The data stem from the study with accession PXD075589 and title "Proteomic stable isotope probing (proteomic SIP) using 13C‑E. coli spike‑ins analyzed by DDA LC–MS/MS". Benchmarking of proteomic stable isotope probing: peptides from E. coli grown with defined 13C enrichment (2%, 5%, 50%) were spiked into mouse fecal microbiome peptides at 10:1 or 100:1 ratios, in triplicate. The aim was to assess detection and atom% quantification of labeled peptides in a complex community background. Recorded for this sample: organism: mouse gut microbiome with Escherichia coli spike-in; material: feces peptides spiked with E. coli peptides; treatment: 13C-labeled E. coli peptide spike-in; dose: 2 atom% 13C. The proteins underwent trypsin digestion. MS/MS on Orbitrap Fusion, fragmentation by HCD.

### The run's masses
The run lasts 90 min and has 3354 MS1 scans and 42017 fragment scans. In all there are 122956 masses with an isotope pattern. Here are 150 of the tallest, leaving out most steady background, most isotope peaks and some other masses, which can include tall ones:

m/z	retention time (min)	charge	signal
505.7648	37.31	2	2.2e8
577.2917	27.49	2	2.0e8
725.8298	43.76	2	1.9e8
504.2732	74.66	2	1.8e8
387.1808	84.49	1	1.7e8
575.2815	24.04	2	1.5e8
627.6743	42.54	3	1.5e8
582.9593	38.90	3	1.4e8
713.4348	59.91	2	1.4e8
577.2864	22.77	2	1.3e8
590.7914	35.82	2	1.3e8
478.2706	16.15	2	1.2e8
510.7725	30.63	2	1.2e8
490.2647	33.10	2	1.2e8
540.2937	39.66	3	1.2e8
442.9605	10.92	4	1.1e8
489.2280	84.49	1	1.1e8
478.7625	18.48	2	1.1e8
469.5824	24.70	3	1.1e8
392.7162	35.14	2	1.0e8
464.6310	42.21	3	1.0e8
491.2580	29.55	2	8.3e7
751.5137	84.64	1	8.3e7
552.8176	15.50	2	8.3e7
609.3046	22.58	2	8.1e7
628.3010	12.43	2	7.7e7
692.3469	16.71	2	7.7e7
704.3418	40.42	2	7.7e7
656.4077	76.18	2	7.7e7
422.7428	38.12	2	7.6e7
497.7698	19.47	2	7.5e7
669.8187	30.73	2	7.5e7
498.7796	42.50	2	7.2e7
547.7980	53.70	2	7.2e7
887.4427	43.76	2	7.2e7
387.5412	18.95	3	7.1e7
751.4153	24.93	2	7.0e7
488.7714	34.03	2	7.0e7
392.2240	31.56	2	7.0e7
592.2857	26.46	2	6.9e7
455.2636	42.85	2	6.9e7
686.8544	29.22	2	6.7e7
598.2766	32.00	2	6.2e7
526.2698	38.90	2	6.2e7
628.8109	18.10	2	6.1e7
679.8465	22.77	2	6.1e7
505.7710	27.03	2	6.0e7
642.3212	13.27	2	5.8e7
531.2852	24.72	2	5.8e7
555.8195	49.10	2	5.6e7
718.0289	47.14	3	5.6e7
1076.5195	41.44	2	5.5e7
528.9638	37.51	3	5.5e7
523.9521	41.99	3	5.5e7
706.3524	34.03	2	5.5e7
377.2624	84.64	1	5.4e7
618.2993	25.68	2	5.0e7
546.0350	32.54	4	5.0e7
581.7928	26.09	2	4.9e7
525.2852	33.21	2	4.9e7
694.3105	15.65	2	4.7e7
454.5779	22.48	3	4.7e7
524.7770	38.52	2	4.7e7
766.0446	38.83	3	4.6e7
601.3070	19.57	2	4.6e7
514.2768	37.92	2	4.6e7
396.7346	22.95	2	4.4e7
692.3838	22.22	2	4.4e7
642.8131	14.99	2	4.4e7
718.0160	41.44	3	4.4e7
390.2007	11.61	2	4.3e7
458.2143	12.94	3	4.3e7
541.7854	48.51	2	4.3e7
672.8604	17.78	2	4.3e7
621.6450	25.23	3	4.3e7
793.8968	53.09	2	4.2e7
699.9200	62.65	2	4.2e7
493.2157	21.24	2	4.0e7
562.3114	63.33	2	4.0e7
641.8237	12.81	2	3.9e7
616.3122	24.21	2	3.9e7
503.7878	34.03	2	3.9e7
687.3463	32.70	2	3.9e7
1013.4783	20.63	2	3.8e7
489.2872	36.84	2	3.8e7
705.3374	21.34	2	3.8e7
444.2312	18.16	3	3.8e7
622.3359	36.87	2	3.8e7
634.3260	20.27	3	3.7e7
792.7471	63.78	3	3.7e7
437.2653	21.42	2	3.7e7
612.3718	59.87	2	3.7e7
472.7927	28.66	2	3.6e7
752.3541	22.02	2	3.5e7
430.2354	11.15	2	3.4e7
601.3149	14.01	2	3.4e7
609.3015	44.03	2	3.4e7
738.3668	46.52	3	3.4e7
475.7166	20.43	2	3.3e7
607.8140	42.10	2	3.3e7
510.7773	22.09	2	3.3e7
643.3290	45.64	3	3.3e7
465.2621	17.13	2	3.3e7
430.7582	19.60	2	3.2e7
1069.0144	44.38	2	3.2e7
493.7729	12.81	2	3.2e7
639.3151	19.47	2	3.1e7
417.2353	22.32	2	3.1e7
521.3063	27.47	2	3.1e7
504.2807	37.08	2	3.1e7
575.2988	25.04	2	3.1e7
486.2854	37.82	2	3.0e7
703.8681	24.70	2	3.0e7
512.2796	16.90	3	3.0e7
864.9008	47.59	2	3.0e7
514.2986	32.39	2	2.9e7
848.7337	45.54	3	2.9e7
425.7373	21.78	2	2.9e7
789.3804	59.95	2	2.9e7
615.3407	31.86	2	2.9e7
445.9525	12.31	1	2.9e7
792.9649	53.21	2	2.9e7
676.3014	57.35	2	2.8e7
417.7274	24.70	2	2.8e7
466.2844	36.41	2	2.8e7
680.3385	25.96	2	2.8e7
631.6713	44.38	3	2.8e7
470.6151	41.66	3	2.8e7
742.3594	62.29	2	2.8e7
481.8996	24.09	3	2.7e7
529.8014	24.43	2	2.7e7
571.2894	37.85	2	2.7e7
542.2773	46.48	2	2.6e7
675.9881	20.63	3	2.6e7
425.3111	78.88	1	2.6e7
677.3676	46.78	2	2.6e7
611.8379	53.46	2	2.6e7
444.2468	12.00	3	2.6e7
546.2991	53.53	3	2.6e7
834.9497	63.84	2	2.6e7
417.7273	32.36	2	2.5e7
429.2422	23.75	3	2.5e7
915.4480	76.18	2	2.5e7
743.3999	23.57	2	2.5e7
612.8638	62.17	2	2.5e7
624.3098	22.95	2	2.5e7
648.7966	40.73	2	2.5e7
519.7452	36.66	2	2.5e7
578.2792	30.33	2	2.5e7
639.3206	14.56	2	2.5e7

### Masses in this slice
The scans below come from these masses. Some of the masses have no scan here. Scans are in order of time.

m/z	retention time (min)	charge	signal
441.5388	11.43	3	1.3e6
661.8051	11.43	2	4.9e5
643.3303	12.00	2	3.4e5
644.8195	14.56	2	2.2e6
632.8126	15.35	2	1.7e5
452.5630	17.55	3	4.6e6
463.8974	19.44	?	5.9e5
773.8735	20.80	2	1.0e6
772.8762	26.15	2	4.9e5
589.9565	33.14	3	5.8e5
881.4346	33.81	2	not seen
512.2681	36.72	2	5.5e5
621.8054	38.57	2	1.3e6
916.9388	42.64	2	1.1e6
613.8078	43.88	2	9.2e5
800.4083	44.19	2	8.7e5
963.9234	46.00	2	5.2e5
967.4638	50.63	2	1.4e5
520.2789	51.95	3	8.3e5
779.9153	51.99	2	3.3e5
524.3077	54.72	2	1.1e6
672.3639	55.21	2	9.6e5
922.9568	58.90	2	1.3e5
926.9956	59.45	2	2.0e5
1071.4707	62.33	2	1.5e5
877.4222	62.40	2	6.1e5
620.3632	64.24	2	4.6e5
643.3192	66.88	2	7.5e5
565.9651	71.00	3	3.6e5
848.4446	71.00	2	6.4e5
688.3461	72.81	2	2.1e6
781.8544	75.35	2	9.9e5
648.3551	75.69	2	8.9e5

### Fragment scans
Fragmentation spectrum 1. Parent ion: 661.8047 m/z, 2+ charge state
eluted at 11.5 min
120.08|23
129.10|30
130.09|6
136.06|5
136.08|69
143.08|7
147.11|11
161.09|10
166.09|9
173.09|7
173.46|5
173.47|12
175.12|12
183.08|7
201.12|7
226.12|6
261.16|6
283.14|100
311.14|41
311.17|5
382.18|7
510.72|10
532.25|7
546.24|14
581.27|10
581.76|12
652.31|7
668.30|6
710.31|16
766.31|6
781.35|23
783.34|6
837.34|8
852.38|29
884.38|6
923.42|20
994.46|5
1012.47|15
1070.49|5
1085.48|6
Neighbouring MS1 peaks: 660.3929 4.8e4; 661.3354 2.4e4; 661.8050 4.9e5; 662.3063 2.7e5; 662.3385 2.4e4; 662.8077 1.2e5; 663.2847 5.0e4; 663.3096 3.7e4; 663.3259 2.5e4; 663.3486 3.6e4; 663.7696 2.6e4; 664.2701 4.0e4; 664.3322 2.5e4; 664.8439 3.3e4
Identified fragments: 161.09 (y2+) | 1012.47 (y10+) | 311.14 (b2+) | 382.18 (b3+) | 510.72 (b8++) | 546.24 (b9++) | 581.76 (b10++) | 143.08 (y2-H2O+) | 923.42 (y9-H2O+) | 994.46 (y10-H2O+) | 283.14 (a2+) | 120.08 (Imm-F) | 136.08 (Imm-Y)
Rank 1: YFAEKDHEAAAA
Conf.: 90%
Competing matches: none in contention

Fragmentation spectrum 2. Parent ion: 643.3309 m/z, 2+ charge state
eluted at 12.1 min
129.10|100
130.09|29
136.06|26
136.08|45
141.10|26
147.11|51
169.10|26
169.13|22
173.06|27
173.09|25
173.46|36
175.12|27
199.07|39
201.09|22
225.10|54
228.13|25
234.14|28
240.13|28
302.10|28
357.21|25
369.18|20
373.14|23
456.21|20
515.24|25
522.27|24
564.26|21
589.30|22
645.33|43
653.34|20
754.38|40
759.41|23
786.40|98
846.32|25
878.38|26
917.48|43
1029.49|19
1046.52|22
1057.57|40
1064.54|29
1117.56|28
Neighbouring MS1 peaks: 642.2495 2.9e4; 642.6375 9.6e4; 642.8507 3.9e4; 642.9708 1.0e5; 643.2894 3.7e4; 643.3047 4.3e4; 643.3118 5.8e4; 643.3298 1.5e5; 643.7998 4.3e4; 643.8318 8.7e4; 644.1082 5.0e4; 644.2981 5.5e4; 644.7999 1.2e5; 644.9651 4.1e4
Identified fragments: 175.12 (y1+) | 589.30 (y7+) | 759.41 (y9+) | 917.48 (y11+) | 1046.52 (y12+) | 1117.56 (y13+) | 169.10 (b2+) | 240.13 (b3+) | 369.18 (b4+) | 1029.49 (y12-NH3+) | 141.10 (a2+)
Rank 1: PAAEGTGISAGGAAR
Conf.: 85%
Competing matches: none in contention

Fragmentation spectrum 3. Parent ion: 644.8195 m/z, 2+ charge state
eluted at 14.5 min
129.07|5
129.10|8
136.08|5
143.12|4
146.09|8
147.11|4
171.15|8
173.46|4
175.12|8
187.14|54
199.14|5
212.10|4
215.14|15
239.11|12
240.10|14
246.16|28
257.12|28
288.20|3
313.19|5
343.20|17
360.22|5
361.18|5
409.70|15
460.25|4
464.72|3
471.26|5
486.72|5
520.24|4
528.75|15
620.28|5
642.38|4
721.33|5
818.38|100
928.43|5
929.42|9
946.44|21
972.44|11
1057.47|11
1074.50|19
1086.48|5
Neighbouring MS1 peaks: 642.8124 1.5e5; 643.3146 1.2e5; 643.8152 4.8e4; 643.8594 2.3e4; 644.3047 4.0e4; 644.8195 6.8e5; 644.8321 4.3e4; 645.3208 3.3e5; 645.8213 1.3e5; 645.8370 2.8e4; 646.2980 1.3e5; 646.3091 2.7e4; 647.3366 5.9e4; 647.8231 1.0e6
Identified fragments: 175.12 (y1+) | 246.16 (y2+) | 361.18 (y3+) | 460.25 (y4+) | 620.28 (y5+) | 721.33 (y6+) | 818.38 (y7+) | 409.70 (y7++) | 946.44 (y8+) | 1074.50 (y9+) | 215.14 (b2+) | 343.20 (b3+) | 471.26 (b4+) | 928.43 (y8-H2O+) | 929.42 (y8-NH3+) | 464.72 (y8-H2O++) | 1057.47 (y9-NH3+) | 528.75 (y9-H2O++) | 187.14 (a2+) | 257.12 (internal QQ)
Rank 1: TIQQPTC(+57.02)VDAR
Conf.: 99%
Competing matches: none in contention

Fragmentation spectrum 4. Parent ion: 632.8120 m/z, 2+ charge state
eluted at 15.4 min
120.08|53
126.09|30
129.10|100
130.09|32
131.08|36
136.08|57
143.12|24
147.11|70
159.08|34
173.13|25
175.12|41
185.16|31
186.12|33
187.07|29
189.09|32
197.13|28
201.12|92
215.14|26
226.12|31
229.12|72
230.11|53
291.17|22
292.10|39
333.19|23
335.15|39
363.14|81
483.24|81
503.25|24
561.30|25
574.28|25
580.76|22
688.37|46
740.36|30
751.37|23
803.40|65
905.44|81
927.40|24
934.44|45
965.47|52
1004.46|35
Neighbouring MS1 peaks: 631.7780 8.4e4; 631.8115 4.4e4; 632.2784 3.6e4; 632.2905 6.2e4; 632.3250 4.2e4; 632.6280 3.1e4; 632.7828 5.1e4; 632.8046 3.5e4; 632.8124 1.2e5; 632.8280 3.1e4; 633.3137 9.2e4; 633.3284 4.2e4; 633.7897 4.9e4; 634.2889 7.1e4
Identified fragments: 147.11 (y1+) | 740.36 (y6+) | 965.47 (y8+) | 483.24 (y8++) | 229.12 (b2+) | 129.10 (y1-H2O+) | 130.09 (y1-NH3+) | 201.12 (a2+) | 136.08 (Imm-Y)
Rank 1: DLAPQYTSNQK
Conf.: 90%
Competing matches: none in contention

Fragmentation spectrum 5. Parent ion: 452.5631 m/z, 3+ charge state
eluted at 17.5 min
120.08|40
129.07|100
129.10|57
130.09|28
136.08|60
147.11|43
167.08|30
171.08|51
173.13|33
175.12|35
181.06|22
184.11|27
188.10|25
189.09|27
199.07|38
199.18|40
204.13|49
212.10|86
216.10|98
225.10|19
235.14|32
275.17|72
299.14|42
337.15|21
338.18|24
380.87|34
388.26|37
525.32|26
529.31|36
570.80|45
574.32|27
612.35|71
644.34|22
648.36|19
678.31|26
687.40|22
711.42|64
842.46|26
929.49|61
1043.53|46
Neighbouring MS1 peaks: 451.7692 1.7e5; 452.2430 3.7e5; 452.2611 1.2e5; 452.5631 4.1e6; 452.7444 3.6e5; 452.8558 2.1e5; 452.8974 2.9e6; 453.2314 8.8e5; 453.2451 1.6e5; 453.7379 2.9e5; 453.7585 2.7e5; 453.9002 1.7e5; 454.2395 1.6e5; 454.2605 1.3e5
Identified fragments: -
Rank 1: unknown

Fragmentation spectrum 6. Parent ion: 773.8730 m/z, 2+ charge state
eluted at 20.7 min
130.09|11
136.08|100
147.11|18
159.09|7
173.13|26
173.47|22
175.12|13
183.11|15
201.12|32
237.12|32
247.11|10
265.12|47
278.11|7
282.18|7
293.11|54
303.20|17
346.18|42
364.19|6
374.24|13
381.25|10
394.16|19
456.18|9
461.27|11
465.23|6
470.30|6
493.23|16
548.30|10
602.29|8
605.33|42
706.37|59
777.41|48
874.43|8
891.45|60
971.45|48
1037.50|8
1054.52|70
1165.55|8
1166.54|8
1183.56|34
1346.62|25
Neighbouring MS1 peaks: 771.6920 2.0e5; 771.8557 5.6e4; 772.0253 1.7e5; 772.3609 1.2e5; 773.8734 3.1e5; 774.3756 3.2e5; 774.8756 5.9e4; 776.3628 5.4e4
Identified fragments: 147.11 (y1+) | 303.20 (y3+) | 374.24 (y4+) | 461.27 (y5+) | 548.30 (y6+) | 605.33 (y7+) | 706.37 (y8+) | 777.41 (y9+) | 891.45 (y10+) | 1054.52 (y11+) | 1183.56 (y12+) | 1346.62 (y13+) | 201.12 (b2+) | 364.19 (b3+) | 493.23 (b4+) | 130.09 (y1-NH3+) | 874.43 (y10-NH3+) | 1165.55 (y12-H2O+) | 1166.54 (y12-NH3+) | 183.11 (b2-H2O+) | 346.18 (b3-H2O+) | 173.13 (a2+) | 465.23 (a4+) | 237.12 (internal TY-CO) | 247.11 (internal TY-H2O) | 265.12 (internal TY) | 278.11 (internal YN) | 293.11 (internal YE) | 394.16 (internal TYE) | 456.18 (internal YEY) | 136.08 (Imm-Y)
Rank 1: VTYEYNATGSSAGVK
Conf.: 99%
Competing matches: none in contention

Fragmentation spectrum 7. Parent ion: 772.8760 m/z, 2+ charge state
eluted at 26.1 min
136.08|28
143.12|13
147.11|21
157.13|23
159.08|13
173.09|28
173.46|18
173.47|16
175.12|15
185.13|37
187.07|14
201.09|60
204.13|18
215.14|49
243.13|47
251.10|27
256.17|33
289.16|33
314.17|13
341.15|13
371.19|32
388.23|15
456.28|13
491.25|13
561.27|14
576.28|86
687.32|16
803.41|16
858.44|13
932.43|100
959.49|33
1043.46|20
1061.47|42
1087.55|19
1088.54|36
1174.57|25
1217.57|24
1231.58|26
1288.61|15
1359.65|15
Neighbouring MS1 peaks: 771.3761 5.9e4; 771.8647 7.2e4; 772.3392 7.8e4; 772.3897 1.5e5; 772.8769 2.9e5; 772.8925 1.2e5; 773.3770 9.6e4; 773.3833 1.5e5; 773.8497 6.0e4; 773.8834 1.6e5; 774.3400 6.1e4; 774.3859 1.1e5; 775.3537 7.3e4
Identified fragments: 147.11 (y1+) | 204.13 (y2+) | 491.25 (y5+) | 932.43 (y9+) | 1061.47 (y10+) | 1231.58 (y12+) | 201.09 (b2+) | 314.17 (b3+) | 371.19 (b4+) | 1043.46 (y10-H2O+) | 173.09 (a2+) | 341.15 (internal PDQ)
Rank 1: AELGIEPDQTTADGK
Conf.: 99%
Competing matches: none in contention

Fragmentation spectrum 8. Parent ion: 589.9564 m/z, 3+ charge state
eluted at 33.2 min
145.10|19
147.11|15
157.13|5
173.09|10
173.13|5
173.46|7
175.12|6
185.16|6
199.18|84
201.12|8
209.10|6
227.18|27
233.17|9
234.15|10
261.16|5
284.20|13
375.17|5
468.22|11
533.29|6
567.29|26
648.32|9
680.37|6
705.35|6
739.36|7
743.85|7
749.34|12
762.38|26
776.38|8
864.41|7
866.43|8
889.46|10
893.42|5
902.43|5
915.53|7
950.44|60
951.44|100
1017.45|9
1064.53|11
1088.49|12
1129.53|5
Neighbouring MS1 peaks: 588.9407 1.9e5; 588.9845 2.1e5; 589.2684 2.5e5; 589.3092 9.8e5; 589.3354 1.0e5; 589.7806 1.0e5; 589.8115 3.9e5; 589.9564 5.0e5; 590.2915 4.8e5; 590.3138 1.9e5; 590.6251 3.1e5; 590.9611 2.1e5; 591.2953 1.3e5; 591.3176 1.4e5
Identified fragments: 147.11 (y1+) | 234.15 (y2+) | 739.36 (y6+) | 902.43 (y7+) | 1017.45 (y8+) | 1088.49 (y9+) | 209.10 (b2+) | 468.22 (b5+) | 567.29 (b6+) | 680.37 (b7+) | 866.43 (b9+)
Rank 1: HASTAVIADYFDKDSK
Conf.: 99%
Competing matches: none in contention
Further peaks fit a co-eluting peptide: IIGMGGALDSSR [z=2] - 175.12 (y1+) | 227.18 (b2+) | 284.20 (b3+) | 705.35 (y7+) | 762.38 (y8+) | 893.42 (y9+) | 950.44 (y10+)

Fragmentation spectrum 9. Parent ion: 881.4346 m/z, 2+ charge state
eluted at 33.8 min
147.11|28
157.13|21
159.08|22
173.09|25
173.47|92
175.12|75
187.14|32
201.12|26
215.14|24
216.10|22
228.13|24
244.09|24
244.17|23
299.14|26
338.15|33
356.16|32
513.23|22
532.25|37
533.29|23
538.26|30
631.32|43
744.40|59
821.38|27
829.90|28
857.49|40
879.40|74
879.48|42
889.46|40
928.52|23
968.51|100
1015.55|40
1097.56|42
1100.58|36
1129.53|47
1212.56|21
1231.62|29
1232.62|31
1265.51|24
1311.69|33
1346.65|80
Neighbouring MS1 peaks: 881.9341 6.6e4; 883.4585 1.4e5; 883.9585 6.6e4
Identified fragments: 175.12 (y1+) | 532.25 (y4+) | 631.32 (y5+) | 744.40 (y6+) | 857.49 (y7+) | 928.52 (y8+) | 1015.55 (y9+) | 1231.62 (y11+) | 1346.65 (y12+) | 159.08 (b2+) | 299.14 (b4-H2O+) | 513.23 (b6-H2O+) | 1232.62 (y11+ isotope)
Rank 1: ASTGVDDTSAIIVQNDR
Conf.: 99%
Competing matches: none in contention

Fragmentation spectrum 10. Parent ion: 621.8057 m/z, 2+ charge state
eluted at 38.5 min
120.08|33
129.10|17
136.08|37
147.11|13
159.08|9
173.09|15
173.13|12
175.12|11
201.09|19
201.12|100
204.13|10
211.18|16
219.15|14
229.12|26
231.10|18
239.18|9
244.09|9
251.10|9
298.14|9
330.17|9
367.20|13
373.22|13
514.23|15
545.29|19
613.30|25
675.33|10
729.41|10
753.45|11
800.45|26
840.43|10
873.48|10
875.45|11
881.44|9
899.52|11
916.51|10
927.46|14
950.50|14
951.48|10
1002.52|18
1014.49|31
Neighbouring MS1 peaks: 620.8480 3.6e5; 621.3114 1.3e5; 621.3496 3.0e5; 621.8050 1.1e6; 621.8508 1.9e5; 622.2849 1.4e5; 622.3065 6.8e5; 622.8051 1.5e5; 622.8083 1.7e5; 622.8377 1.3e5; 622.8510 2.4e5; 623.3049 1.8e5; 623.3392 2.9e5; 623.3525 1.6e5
Identified fragments: 147.11 (y1+) | 204.13 (y2+) | 367.20 (y3+) | 514.23 (y4+) | 613.30 (y5+) | 840.43 (y7+) | 927.46 (y8+) | 1014.49 (y9+) | 229.12 (b2+) | 129.10 (y1-H2O+) | 950.50 (y9-CH4SO+) | 298.14 (b3-H2O+) | 201.12 (a2+) | 136.08 (Imm-Y)
Rank 1: DLSSNIVM(+15.99)YGK
Conf.: 99%
Competing matches: none in contention

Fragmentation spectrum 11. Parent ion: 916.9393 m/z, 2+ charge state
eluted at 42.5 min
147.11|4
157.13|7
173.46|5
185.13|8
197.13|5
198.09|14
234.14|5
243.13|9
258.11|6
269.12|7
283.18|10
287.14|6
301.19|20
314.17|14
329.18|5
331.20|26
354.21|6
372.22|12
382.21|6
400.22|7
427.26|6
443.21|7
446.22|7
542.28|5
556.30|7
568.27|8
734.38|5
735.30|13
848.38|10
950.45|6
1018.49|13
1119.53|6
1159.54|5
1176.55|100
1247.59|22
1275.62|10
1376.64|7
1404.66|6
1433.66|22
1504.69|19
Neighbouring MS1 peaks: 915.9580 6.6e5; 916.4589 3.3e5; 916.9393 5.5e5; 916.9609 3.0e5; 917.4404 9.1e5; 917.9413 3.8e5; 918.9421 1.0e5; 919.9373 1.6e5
Identified fragments: -
Rank 1: unidentified

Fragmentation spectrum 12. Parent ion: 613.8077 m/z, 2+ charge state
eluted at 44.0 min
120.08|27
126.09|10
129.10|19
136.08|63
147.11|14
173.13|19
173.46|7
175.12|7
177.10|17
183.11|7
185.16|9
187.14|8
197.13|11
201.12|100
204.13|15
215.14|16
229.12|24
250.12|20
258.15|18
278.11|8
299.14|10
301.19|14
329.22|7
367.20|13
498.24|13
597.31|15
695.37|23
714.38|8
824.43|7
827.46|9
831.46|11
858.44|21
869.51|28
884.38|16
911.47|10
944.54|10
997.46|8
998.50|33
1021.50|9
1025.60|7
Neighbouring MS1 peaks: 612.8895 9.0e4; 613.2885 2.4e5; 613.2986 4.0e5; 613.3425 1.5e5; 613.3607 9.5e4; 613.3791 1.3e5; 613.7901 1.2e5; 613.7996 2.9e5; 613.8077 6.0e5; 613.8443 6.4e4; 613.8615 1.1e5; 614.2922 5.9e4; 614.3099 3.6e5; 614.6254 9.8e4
Relative to scan 10, the neutral mass is about 16.00 Da lighter. Recurring here: scan 10's b2+, y1+, y2+ and y3+. Shifted by that mass: that scan's y4+ to 498.24, y5+ to 597.31, y7+ to 824.43, y8+ to 911.47, y9+ to 998.50.
Identified fragments: 147.11 (y1+) | 204.13 (y2+) | 367.20 (y3+) | 498.24 (y4+) | 597.31 (y5+) | 824.43 (y7+) | 911.47 (y8+) | 998.50 (y9+) | 229.12 (b2+) | 129.10 (y1-H2O+) | 201.12 (a2+) | 136.08 (Imm-Y)
Rank 1: DLSSNIVMYGK
Conf.: 99%
Competing matches: none in contention

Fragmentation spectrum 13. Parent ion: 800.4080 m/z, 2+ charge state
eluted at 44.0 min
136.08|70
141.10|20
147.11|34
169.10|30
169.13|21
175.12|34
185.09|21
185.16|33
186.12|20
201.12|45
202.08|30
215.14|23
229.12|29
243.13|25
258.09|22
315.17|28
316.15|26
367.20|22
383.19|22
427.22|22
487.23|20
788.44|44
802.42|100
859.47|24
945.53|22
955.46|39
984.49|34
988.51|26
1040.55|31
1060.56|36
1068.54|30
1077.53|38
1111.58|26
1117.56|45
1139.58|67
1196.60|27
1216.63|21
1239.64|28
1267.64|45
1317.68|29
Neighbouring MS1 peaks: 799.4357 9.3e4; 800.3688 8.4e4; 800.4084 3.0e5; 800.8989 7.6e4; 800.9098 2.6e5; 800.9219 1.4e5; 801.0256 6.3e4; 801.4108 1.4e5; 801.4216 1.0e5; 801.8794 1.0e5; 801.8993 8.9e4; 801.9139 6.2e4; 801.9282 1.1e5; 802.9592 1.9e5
Identified fragments: 487.23 (b4+) | 955.46 (b9+) | 1068.54 (b10+) | 1139.58 (b11+) | 1196.60 (b12+) | 1267.64 (b13+) | 201.12 (y2-H2O+) | 315.17 (y3-H2O+) | 316.15 (y3-NH3+) | 1040.55 (a10+) | 1111.58 (a11+) | 1239.64 (a13+)
Rank 1: TNDRPSIGNLAGANSL
Conf.: 90%
Competing matches: none in contention

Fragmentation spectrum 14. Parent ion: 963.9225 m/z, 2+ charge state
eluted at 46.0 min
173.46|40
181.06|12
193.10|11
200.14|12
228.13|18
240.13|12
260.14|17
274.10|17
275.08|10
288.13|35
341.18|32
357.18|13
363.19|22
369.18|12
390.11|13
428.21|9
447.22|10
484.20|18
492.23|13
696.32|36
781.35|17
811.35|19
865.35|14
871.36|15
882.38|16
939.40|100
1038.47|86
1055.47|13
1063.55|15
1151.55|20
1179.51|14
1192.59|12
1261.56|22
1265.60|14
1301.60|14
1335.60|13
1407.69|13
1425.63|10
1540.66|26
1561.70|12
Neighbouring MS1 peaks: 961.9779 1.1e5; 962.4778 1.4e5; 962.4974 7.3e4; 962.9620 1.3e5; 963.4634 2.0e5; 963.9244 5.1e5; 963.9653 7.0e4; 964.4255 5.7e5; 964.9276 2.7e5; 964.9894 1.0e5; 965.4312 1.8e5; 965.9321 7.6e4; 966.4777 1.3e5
Identified fragments: 363.19 (y3+) | 492.23 (y4+) | 696.32 (y6+) | 811.35 (y7+) | 882.38 (y8+) | 939.40 (y9+) | 1038.47 (y10+) | 1151.55 (y11+) | 1265.60 (y12+) | 1425.63 (y13+) | 1540.66 (y14+) | 274.10 (b3+) | 865.35 (y8-NH3+) | 369.18 (b4-H2O+) | 484.20 (b5-H2O+) | 871.36 (b8-H2O+) | 200.14 (internal NI-CO) | 228.13 (internal NI) | 275.08 (internal C(+57.02)N) | 390.11 (internal DC(+57.02)N)
Rank 1: ESGIDC(+57.02)NIVGADGFESEK
Conf.: 99%
Competing matches: none in contention

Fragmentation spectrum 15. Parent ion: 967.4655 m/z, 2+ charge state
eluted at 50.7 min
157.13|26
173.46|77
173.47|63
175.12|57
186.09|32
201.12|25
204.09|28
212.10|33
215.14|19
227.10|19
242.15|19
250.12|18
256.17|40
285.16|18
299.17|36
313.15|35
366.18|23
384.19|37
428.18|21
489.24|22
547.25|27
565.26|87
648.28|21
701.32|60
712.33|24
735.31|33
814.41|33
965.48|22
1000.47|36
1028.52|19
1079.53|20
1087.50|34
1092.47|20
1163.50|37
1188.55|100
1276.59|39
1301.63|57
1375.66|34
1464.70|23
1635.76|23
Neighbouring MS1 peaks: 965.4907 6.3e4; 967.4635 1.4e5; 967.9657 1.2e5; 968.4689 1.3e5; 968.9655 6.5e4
Identified fragments: 175.12 (y1+) | 648.28 (y5+) | 735.31 (y6+) | 1092.47 (y9+) | 1163.50 (y10+) | 1276.59 (y11+) | 1375.66 (y12+) | 428.18 (b5-H2O+)
Rank 1: TADGTIVLADEISPDTC(+57.02)R
Conf.: 90%
Competing matches: none in contention
Further peaks fit a co-eluting peptide: NAIGNYITSGELPDENAR [z=2] - 186.09 (b2+) | 299.17 (b3+) | 489.24 (y4+) | 701.32 (y6+) | 814.41 (y7+) | 1000.47 (y9+) | 1087.50 (y10+) | 1188.55 (y11+) | 1301.63 (y12+) | 1464.70 (y13+) | 1635.76 (y15+)

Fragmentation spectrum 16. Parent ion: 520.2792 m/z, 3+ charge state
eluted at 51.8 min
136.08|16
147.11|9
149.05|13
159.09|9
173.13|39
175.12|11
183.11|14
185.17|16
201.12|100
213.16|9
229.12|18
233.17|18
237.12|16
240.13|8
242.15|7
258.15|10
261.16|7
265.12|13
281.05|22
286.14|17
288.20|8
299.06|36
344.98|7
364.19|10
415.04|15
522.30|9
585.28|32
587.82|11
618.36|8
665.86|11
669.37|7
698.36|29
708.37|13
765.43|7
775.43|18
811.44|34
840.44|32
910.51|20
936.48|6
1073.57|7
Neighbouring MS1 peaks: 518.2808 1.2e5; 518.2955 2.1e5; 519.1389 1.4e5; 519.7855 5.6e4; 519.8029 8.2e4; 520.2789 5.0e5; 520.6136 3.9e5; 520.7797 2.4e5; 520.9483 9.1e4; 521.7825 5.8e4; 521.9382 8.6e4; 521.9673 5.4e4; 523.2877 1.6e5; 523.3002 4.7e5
Identified fragments: 175.12 (y1+) | 585.28 (y5+) | 698.36 (y6+) | 811.44 (y7+) | 910.51 (y8+) | 1073.57 (y9+) | 587.82 (y10++) | 665.86 (y12++) | 229.12 (b2+) | 286.14 (b3+) | 201.12 (a2+) | 258.15 (a3+) | 185.17 (internal VI-CO) | 213.16 (internal VI) | 237.12 (internal TY-CO) | 265.12 (internal TY) | 364.19 (internal VTY) | 136.08 (Imm-Y)
Rank 1: DLGVTYVILGHSER
Conf.: 99%
Competing matches: none in contention

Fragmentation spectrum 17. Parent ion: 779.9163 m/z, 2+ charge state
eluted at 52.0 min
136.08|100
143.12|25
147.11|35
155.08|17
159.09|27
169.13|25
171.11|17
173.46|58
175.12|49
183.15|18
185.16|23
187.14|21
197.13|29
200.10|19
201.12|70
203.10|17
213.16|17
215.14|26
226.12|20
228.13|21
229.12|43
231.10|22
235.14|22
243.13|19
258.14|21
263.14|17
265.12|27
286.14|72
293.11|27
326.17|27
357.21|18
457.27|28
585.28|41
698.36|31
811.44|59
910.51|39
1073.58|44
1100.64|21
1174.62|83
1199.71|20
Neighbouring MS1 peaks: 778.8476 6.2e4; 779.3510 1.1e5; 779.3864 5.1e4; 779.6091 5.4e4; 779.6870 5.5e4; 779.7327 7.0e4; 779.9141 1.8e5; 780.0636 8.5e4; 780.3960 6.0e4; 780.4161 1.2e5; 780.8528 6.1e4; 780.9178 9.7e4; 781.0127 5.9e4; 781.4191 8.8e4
The same neutral mass as scan 16, at another charge and at about the same time. Recurring here: scan 16's b2+, b3+, y1+, y5+, y6+, y7+, y8+ and y9+.
Identified fragments: 175.12 (y1+) | 585.28 (y5+) | 698.36 (y6+) | 811.44 (y7+) | 910.51 (y8+) | 1073.58 (y9+) | 1174.62 (y10+) | 229.12 (b2+) | 286.14 (b3+) | 201.12 (a2+) | 258.14 (a3+) | 143.12 (internal LG-CO) | 171.11 (internal LG) | 185.16 (internal VI-CO) | 213.16 (internal VI) | 235.14 (internal YV-CO) | 263.14 (internal YV) | 265.12 (internal TY) | 136.08 (Imm-Y)
Rank 1: DLGVTYVILGHSER
Conf.: 99%
Competing matches: none in contention

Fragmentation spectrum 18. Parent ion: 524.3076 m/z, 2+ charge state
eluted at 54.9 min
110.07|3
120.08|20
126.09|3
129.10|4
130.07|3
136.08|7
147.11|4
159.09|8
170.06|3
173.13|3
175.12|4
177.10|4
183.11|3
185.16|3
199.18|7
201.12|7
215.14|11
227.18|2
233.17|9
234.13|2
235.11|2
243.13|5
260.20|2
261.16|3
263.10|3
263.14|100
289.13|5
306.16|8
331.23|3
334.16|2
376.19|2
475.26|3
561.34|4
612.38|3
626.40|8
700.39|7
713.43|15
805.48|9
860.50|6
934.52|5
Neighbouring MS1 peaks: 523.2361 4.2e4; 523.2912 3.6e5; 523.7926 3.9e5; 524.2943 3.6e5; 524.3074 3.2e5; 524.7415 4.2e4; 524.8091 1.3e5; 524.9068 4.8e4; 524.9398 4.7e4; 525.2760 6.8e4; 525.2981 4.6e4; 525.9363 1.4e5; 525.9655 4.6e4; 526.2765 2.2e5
Identified fragments: 147.11 (y1+) | 331.23 (y3+) | 805.48 (y7+) | 934.52 (y8+) | 243.13 (b2+) | 129.10 (y1-H2O+) | 201.12 (y2-NH3+) | 215.14 (a2+) | 376.19 (internal DFL) | 475.26 (internal DFLV) | 120.08 (Imm-F)
Rank 1: LEDFLVIAK
Conf.: 99%
Competing matches: none in contention

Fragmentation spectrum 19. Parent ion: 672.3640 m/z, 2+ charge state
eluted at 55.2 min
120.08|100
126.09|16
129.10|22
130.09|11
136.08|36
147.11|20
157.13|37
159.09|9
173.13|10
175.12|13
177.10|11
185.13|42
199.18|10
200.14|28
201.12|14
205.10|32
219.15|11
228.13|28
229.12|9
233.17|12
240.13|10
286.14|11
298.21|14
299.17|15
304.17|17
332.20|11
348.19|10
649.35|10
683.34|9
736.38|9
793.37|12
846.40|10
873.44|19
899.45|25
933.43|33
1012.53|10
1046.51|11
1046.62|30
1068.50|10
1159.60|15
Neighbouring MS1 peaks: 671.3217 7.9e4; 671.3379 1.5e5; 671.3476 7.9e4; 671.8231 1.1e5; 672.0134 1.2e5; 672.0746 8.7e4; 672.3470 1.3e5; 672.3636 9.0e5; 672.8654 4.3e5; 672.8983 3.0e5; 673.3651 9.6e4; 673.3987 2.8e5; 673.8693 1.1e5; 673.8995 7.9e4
Identified fragments: 147.11 (y1+) | 348.19 (y4+) | 649.35 (y7+) | 899.45 (y9+) | 1012.53 (y10+) | 1159.60 (y11+) | 185.13 (b2+) | 332.20 (b3+) | 129.10 (y1-H2O+) | 130.09 (y1-NH3+) | 157.13 (a2+) | 173.13 (internal LS-CO) | 201.12 (internal LS) | 120.08 (Imm-F) | 136.08 (Imm-Y)
Rank 1: LAFLSYSTLGSGK
Conf.: 90%
Competing matches: none in contention

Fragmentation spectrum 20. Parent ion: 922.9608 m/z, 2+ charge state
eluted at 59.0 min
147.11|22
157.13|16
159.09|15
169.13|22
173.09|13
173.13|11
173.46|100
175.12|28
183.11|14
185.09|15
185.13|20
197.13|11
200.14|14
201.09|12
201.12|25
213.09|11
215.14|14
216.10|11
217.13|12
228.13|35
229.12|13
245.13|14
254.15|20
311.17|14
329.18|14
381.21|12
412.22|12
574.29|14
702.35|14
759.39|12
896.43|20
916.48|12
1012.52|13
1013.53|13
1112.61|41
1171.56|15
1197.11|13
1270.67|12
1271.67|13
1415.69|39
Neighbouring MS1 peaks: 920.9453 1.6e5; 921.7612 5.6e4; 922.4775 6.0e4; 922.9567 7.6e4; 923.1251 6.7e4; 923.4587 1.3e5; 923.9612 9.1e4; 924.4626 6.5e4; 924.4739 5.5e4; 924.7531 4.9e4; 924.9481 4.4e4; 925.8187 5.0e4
Identified fragments: 147.11 (y1+) | 381.21 (y3+) | 896.43 (y8+) | 1171.56 (y10+) | 1415.69 (y12+) | 228.13 (b2+) | 329.18 (b3+) | 311.17 (b3-H2O+) | 412.22 (b4-H2O+) | 200.14 (a2+)
Rank 1: LNTTPFFQGSEIEAYK
Conf.: 90%
Competing matches: none in contention

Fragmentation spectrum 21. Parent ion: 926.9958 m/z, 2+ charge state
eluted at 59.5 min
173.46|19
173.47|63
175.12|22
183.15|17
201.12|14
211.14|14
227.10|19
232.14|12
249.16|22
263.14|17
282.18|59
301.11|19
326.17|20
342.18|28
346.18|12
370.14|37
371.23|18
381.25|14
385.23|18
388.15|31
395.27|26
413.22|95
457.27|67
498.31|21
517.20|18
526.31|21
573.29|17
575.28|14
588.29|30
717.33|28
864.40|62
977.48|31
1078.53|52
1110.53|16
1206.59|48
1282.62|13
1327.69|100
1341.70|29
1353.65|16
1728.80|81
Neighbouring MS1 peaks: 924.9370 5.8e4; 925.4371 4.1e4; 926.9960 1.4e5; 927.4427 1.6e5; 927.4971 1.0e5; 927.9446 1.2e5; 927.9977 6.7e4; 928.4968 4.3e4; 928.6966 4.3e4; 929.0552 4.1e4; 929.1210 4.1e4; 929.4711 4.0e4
Identified fragments: 575.28 (y5+) | 1327.69 (y13+) | 342.18 (b3+) | 413.22 (b4+) | 526.31 (b5+) | 385.23 (a4+) | 498.31 (a5+) | 282.18 (internal PIA) | 395.27 (internal PIAI)
Rank 1: MPIAIPAGVTVEVAENNK
Conf.: 60%
Competing matches: none in contention

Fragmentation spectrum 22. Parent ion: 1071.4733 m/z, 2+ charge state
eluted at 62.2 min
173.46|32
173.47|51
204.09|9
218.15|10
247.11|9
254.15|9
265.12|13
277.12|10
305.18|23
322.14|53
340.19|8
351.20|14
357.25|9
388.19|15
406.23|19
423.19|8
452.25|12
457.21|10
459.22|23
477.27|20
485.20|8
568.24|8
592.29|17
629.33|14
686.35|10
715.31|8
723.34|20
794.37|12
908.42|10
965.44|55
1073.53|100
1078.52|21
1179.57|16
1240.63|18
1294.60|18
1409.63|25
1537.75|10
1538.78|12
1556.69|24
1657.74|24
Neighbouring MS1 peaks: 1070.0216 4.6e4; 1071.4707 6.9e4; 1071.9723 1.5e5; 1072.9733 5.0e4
Identified fragments: -
Rank 1: unknown

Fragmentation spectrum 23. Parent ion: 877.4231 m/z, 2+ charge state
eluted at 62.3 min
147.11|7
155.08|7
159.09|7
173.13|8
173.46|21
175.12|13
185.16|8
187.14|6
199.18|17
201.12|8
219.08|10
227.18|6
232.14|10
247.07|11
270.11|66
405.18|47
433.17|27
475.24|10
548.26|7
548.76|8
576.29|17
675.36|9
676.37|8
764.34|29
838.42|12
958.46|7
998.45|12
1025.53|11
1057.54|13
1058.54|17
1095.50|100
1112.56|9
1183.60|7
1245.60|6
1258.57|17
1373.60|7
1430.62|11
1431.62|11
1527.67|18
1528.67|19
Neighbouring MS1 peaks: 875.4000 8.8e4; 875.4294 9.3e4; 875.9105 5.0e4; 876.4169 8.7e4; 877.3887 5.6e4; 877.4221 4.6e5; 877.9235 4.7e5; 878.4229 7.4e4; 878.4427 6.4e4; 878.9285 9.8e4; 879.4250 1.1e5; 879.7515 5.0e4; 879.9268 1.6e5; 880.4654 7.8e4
Identified fragments: 175.12 (y1+) | 232.14 (y2+) | 475.24 (y4+) | 576.29 (y5+) | 675.36 (y6+) | 838.42 (y7+) | 998.45 (y8+) | 1095.50 (y9+) | 548.26 (y9++) | 1258.57 (y10+) | 1373.60 (y11+) | 1430.62 (y12+) | 1527.67 (y13+) | 764.34 (y13++) | 227.18 (b2+) | 199.18 (a2+) | 155.08 (internal PG) | 173.13 (internal VT-CO) | 201.12 (internal VT) | 270.11 (internal PGD) | 433.17 (internal PGDY) | 159.09 (Imm-W) | 548.76 (y9++ isotope) | 1431.62 (y12+ isotope) | 1528.67 (y13+ isotope)
Rank 1: LLPGDYPC(+57.02)YVTGWGR
Conf.: 99%
Competing matches: none in contention

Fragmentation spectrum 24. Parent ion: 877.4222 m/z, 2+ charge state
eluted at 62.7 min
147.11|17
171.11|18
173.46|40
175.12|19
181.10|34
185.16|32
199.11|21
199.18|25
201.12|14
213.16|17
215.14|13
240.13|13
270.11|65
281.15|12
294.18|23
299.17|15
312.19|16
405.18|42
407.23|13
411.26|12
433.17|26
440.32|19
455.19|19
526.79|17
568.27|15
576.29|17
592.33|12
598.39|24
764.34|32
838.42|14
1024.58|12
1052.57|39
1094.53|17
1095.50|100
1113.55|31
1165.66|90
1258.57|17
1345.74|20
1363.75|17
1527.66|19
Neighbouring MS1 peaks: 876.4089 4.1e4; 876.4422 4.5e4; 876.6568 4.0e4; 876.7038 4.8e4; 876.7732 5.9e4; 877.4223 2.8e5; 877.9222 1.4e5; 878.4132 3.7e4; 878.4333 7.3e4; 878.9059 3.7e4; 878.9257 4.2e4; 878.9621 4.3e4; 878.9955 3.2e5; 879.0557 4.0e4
The same precursor as scan 23 and at about the same time. Recurring here: scan 23's y1+, y5+, y7+, y9+, y10+, y13+ and y13++.
Identified fragments: 175.12 (y1+) | 576.29 (y5+) | 838.42 (y7+) | 1095.50 (y9+) | 1258.57 (y10+) | 1527.66 (y13+) | 764.34 (y13++) | 199.18 (a2+) | 270.11 (internal PGD) | 433.17 (internal PGDY)
Rank 1: LLPGDYPC(+57.02)YVTGWGR
Conf.: 90%
Competing matches: none in contention

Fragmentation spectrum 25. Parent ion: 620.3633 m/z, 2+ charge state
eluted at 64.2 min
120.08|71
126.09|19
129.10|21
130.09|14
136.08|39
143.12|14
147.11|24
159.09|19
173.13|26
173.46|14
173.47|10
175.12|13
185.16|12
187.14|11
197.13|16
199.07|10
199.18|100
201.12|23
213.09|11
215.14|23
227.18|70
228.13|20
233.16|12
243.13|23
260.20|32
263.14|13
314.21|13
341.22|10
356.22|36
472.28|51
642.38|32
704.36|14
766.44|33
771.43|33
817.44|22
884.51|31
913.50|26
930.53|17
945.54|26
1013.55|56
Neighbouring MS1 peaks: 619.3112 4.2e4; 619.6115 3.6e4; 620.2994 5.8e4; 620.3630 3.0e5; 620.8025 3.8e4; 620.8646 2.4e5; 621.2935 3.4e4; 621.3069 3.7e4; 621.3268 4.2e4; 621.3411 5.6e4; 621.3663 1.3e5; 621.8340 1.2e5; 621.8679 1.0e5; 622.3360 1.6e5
Identified fragments: 147.11 (y1+) | 260.20 (y2+) | 472.28 (y4+) | 642.38 (y6+) | 771.43 (y7+) | 884.51 (y8+) | 1013.55 (y9+) | 227.18 (b2+) | 356.22 (b3+) | 129.10 (y1-H2O+) | 130.09 (y1-NH3+) | 199.18 (a2+) | 213.09 (internal PD) | 215.14 (internal LE-CO) | 243.13 (internal LE)
Rank 1: ILEIEGLPDLK
Conf.: 99%
Competing matches: none in contention

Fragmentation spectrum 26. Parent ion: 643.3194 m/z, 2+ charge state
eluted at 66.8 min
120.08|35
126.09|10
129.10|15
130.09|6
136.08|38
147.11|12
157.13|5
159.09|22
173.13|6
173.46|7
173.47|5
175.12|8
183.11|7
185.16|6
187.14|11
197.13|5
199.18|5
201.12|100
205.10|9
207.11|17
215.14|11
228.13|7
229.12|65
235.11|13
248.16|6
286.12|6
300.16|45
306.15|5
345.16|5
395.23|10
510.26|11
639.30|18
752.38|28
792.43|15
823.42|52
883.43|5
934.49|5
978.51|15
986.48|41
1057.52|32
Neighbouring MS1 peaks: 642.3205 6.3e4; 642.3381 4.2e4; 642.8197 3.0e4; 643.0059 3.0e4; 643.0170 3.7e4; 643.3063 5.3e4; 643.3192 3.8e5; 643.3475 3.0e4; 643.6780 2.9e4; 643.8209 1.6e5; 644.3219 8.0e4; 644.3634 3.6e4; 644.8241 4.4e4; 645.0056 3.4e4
Identified fragments: 147.11 (y1+) | 248.16 (y2+) | 395.23 (y3+) | 510.26 (y4+) | 639.30 (y5+) | 752.38 (y6+) | 823.42 (y7+) | 986.48 (y8+) | 1057.52 (y9+) | 229.12 (b2+) | 300.16 (b3+) | 129.10 (y1-H2O+) | 130.09 (y1-NH3+) | 201.12 (a2+) | 207.11 (internal AY-CO) | 235.11 (internal AY) | 306.15 (internal AYA) | 120.08 (Imm-F) | 136.08 (Imm-Y)
Rank 1: DLAYAIEDFTK
Conf.: 99%
Competing matches: none in contention

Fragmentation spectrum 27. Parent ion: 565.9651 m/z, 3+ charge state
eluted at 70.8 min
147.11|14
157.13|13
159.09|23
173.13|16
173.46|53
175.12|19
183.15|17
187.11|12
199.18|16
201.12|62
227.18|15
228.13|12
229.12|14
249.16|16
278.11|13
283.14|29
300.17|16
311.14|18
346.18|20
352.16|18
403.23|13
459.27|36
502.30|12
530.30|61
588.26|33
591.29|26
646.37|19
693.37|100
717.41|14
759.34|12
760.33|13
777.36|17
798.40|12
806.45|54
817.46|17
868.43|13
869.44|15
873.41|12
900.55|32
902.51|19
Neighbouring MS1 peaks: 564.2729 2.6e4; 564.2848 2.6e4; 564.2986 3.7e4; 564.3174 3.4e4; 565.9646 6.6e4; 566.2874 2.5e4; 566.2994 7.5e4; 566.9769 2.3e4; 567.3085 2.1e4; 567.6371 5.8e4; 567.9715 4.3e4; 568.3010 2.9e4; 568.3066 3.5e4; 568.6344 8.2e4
Identified fragments: 175.12 (y1+) | 346.18 (y3+) | 459.27 (y4+) | 530.30 (y5+) | 693.37 (y6+) | 806.45 (y7+) | 278.11 (b2+) | 777.36 (b7+) | 902.51 (y8-NH3+) | 759.34 (b7-H2O+) | 760.33 (b7-NH3+) | 873.41 (b8-NH3+)
Rank 1: YNLNANSIIYALNGR
Conf.: 99%
Competing matches: none in contention

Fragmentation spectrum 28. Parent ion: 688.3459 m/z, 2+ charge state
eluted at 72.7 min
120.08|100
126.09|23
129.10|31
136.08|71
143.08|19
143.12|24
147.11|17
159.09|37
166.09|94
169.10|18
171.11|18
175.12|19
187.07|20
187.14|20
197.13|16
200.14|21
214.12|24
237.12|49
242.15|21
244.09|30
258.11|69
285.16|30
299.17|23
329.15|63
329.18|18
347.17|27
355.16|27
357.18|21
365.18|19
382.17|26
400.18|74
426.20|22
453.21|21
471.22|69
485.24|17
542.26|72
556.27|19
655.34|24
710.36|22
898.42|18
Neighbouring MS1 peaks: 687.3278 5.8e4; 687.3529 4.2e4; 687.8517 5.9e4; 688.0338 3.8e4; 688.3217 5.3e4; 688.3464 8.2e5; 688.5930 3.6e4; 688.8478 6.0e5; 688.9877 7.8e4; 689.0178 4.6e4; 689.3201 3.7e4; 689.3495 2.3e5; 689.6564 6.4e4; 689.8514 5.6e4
Identified fragments: 166.09 (y1+) | 237.12 (y2+) | 365.18 (y3+) | 143.08 (b2+) | 258.11 (b3+) | 329.15 (b4+) | 400.18 (b5+) | 471.22 (b6+) | 542.26 (b7+) | 655.34 (b8+) | 898.42 (b11+) | 347.17 (y3-H2O+) | 382.17 (b5-H2O+) | 453.21 (b6-H2O+) | 143.12 (internal IG-CO) | 171.11 (internal IG) | 187.07 (internal AD) | 214.12 (internal AAA) | 242.15 (internal LQ) | 244.09 (internal GEG) | 285.16 (internal AAAA) | 299.17 (internal GLQ) | 357.18 (internal IGEG) | 120.08 (Imm-F)
Rank 1: AADAAAAIGEGLQAF
Conf.: 99%
Competing matches: none in contention

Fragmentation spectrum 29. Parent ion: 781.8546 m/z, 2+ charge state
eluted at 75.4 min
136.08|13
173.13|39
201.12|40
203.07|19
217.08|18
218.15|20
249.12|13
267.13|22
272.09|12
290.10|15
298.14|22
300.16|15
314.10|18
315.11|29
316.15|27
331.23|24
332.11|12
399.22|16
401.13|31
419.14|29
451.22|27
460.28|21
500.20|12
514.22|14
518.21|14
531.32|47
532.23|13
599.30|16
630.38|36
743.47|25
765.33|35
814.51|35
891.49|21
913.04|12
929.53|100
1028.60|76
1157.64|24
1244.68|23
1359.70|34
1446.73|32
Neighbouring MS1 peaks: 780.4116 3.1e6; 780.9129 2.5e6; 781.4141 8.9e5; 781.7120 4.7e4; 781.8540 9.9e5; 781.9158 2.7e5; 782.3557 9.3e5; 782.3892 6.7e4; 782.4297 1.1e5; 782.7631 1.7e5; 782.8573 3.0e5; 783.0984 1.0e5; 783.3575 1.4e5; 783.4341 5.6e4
Identified fragments: 267.13 (y2+) | 451.22 (y4+) | 765.33 (y7+) | 249.12 (y2-H2O+) | 136.08 (Imm-Y)
Rank 1: GIFGM(+15.99)IYPGC(+57.02)PSTF
Conf.: 60%
Competing matches: none in contention

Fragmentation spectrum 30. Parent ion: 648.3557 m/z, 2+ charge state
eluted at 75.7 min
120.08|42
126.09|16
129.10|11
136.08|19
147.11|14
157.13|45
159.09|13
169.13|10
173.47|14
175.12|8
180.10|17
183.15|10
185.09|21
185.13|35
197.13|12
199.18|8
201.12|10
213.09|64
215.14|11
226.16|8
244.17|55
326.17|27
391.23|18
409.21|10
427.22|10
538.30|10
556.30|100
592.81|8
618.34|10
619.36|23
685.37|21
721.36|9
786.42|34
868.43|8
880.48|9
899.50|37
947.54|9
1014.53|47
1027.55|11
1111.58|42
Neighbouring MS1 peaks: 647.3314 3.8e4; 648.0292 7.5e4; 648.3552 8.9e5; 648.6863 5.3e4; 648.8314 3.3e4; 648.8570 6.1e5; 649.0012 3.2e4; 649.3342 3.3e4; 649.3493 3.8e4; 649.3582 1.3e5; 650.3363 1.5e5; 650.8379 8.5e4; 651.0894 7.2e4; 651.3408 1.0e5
Identified fragments: 147.11 (y1+) | 244.17 (y2+) | 391.23 (y3+) | 538.30 (y4+) | 685.37 (y5+) | 786.42 (y6+) | 899.50 (y7+) | 1014.53 (y8+) | 1111.58 (y9+) | 556.30 (y9++) | 185.13 (b2+) | 129.10 (y1-H2O+) | 226.16 (y2-H2O+) | 157.13 (a2+) | 185.09 (internal PD-CO) | 197.13 (internal LT-H2O) | 213.09 (internal PD) | 215.14 (internal LT) | 326.17 (internal PDL) | 427.22 (internal PDLT) | 721.36 (internal PDLTFF) | 120.08 (Imm-F)
Rank 1: IAPDLTFFFPK
Conf.: 99%
Competing matches: none in contention

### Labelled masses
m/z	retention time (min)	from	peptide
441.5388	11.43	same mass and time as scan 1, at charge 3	YFAEKDHEAAAA
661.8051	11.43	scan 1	YFAEKDHEAAAA
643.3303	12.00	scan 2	PAAEGTGISAGGAAR
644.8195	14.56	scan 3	TIQQPTC(+57.02)VDAR
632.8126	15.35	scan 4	DLAPQYTSNQK
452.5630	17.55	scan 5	not assigned
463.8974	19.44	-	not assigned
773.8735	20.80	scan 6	VTYEYNATGSSAGVK
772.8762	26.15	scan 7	AELGIEPDQTTADGK
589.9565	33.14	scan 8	HASTAVIADYFDKDSK
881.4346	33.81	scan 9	ASTGVDDTSAIIVQNDR
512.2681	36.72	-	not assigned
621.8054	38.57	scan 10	DLSSNIVM(+15.99)YGK
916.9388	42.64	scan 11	not assigned
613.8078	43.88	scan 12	DLSSNIVMYGK
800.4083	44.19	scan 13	TNDRPSIGNLAGANSL
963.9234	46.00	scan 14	ESGIDC(+57.02)NIVGADGFESEK
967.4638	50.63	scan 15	TADGTIVLADEISPDTC(+57.02)R
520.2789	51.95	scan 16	DLGVTYVILGHSER
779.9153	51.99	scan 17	DLGVTYVILGHSER
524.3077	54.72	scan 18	LEDFLVIAK
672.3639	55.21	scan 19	LAFLSYSTLGSGK
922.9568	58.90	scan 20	LNTTPFFQGSEIEAYK
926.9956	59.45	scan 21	MPIAIPAGVTVEVAENNK (uncertain)
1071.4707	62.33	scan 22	not assigned
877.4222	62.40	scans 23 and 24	LLPGDYPC(+57.02)YVTGWGR
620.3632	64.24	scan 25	ILEIEGLPDLK
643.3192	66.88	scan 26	DLAYAIEDFTK
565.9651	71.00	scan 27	YNLNANSIIYALNGR
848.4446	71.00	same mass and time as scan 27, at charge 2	YNLNANSIIYALNGR
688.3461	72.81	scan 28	AADAAAAIGEGLQAF
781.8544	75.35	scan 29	GIFGM(+15.99)IYPGC(+57.02)PSTF (uncertain)
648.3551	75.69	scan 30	IAPDLTFFFPK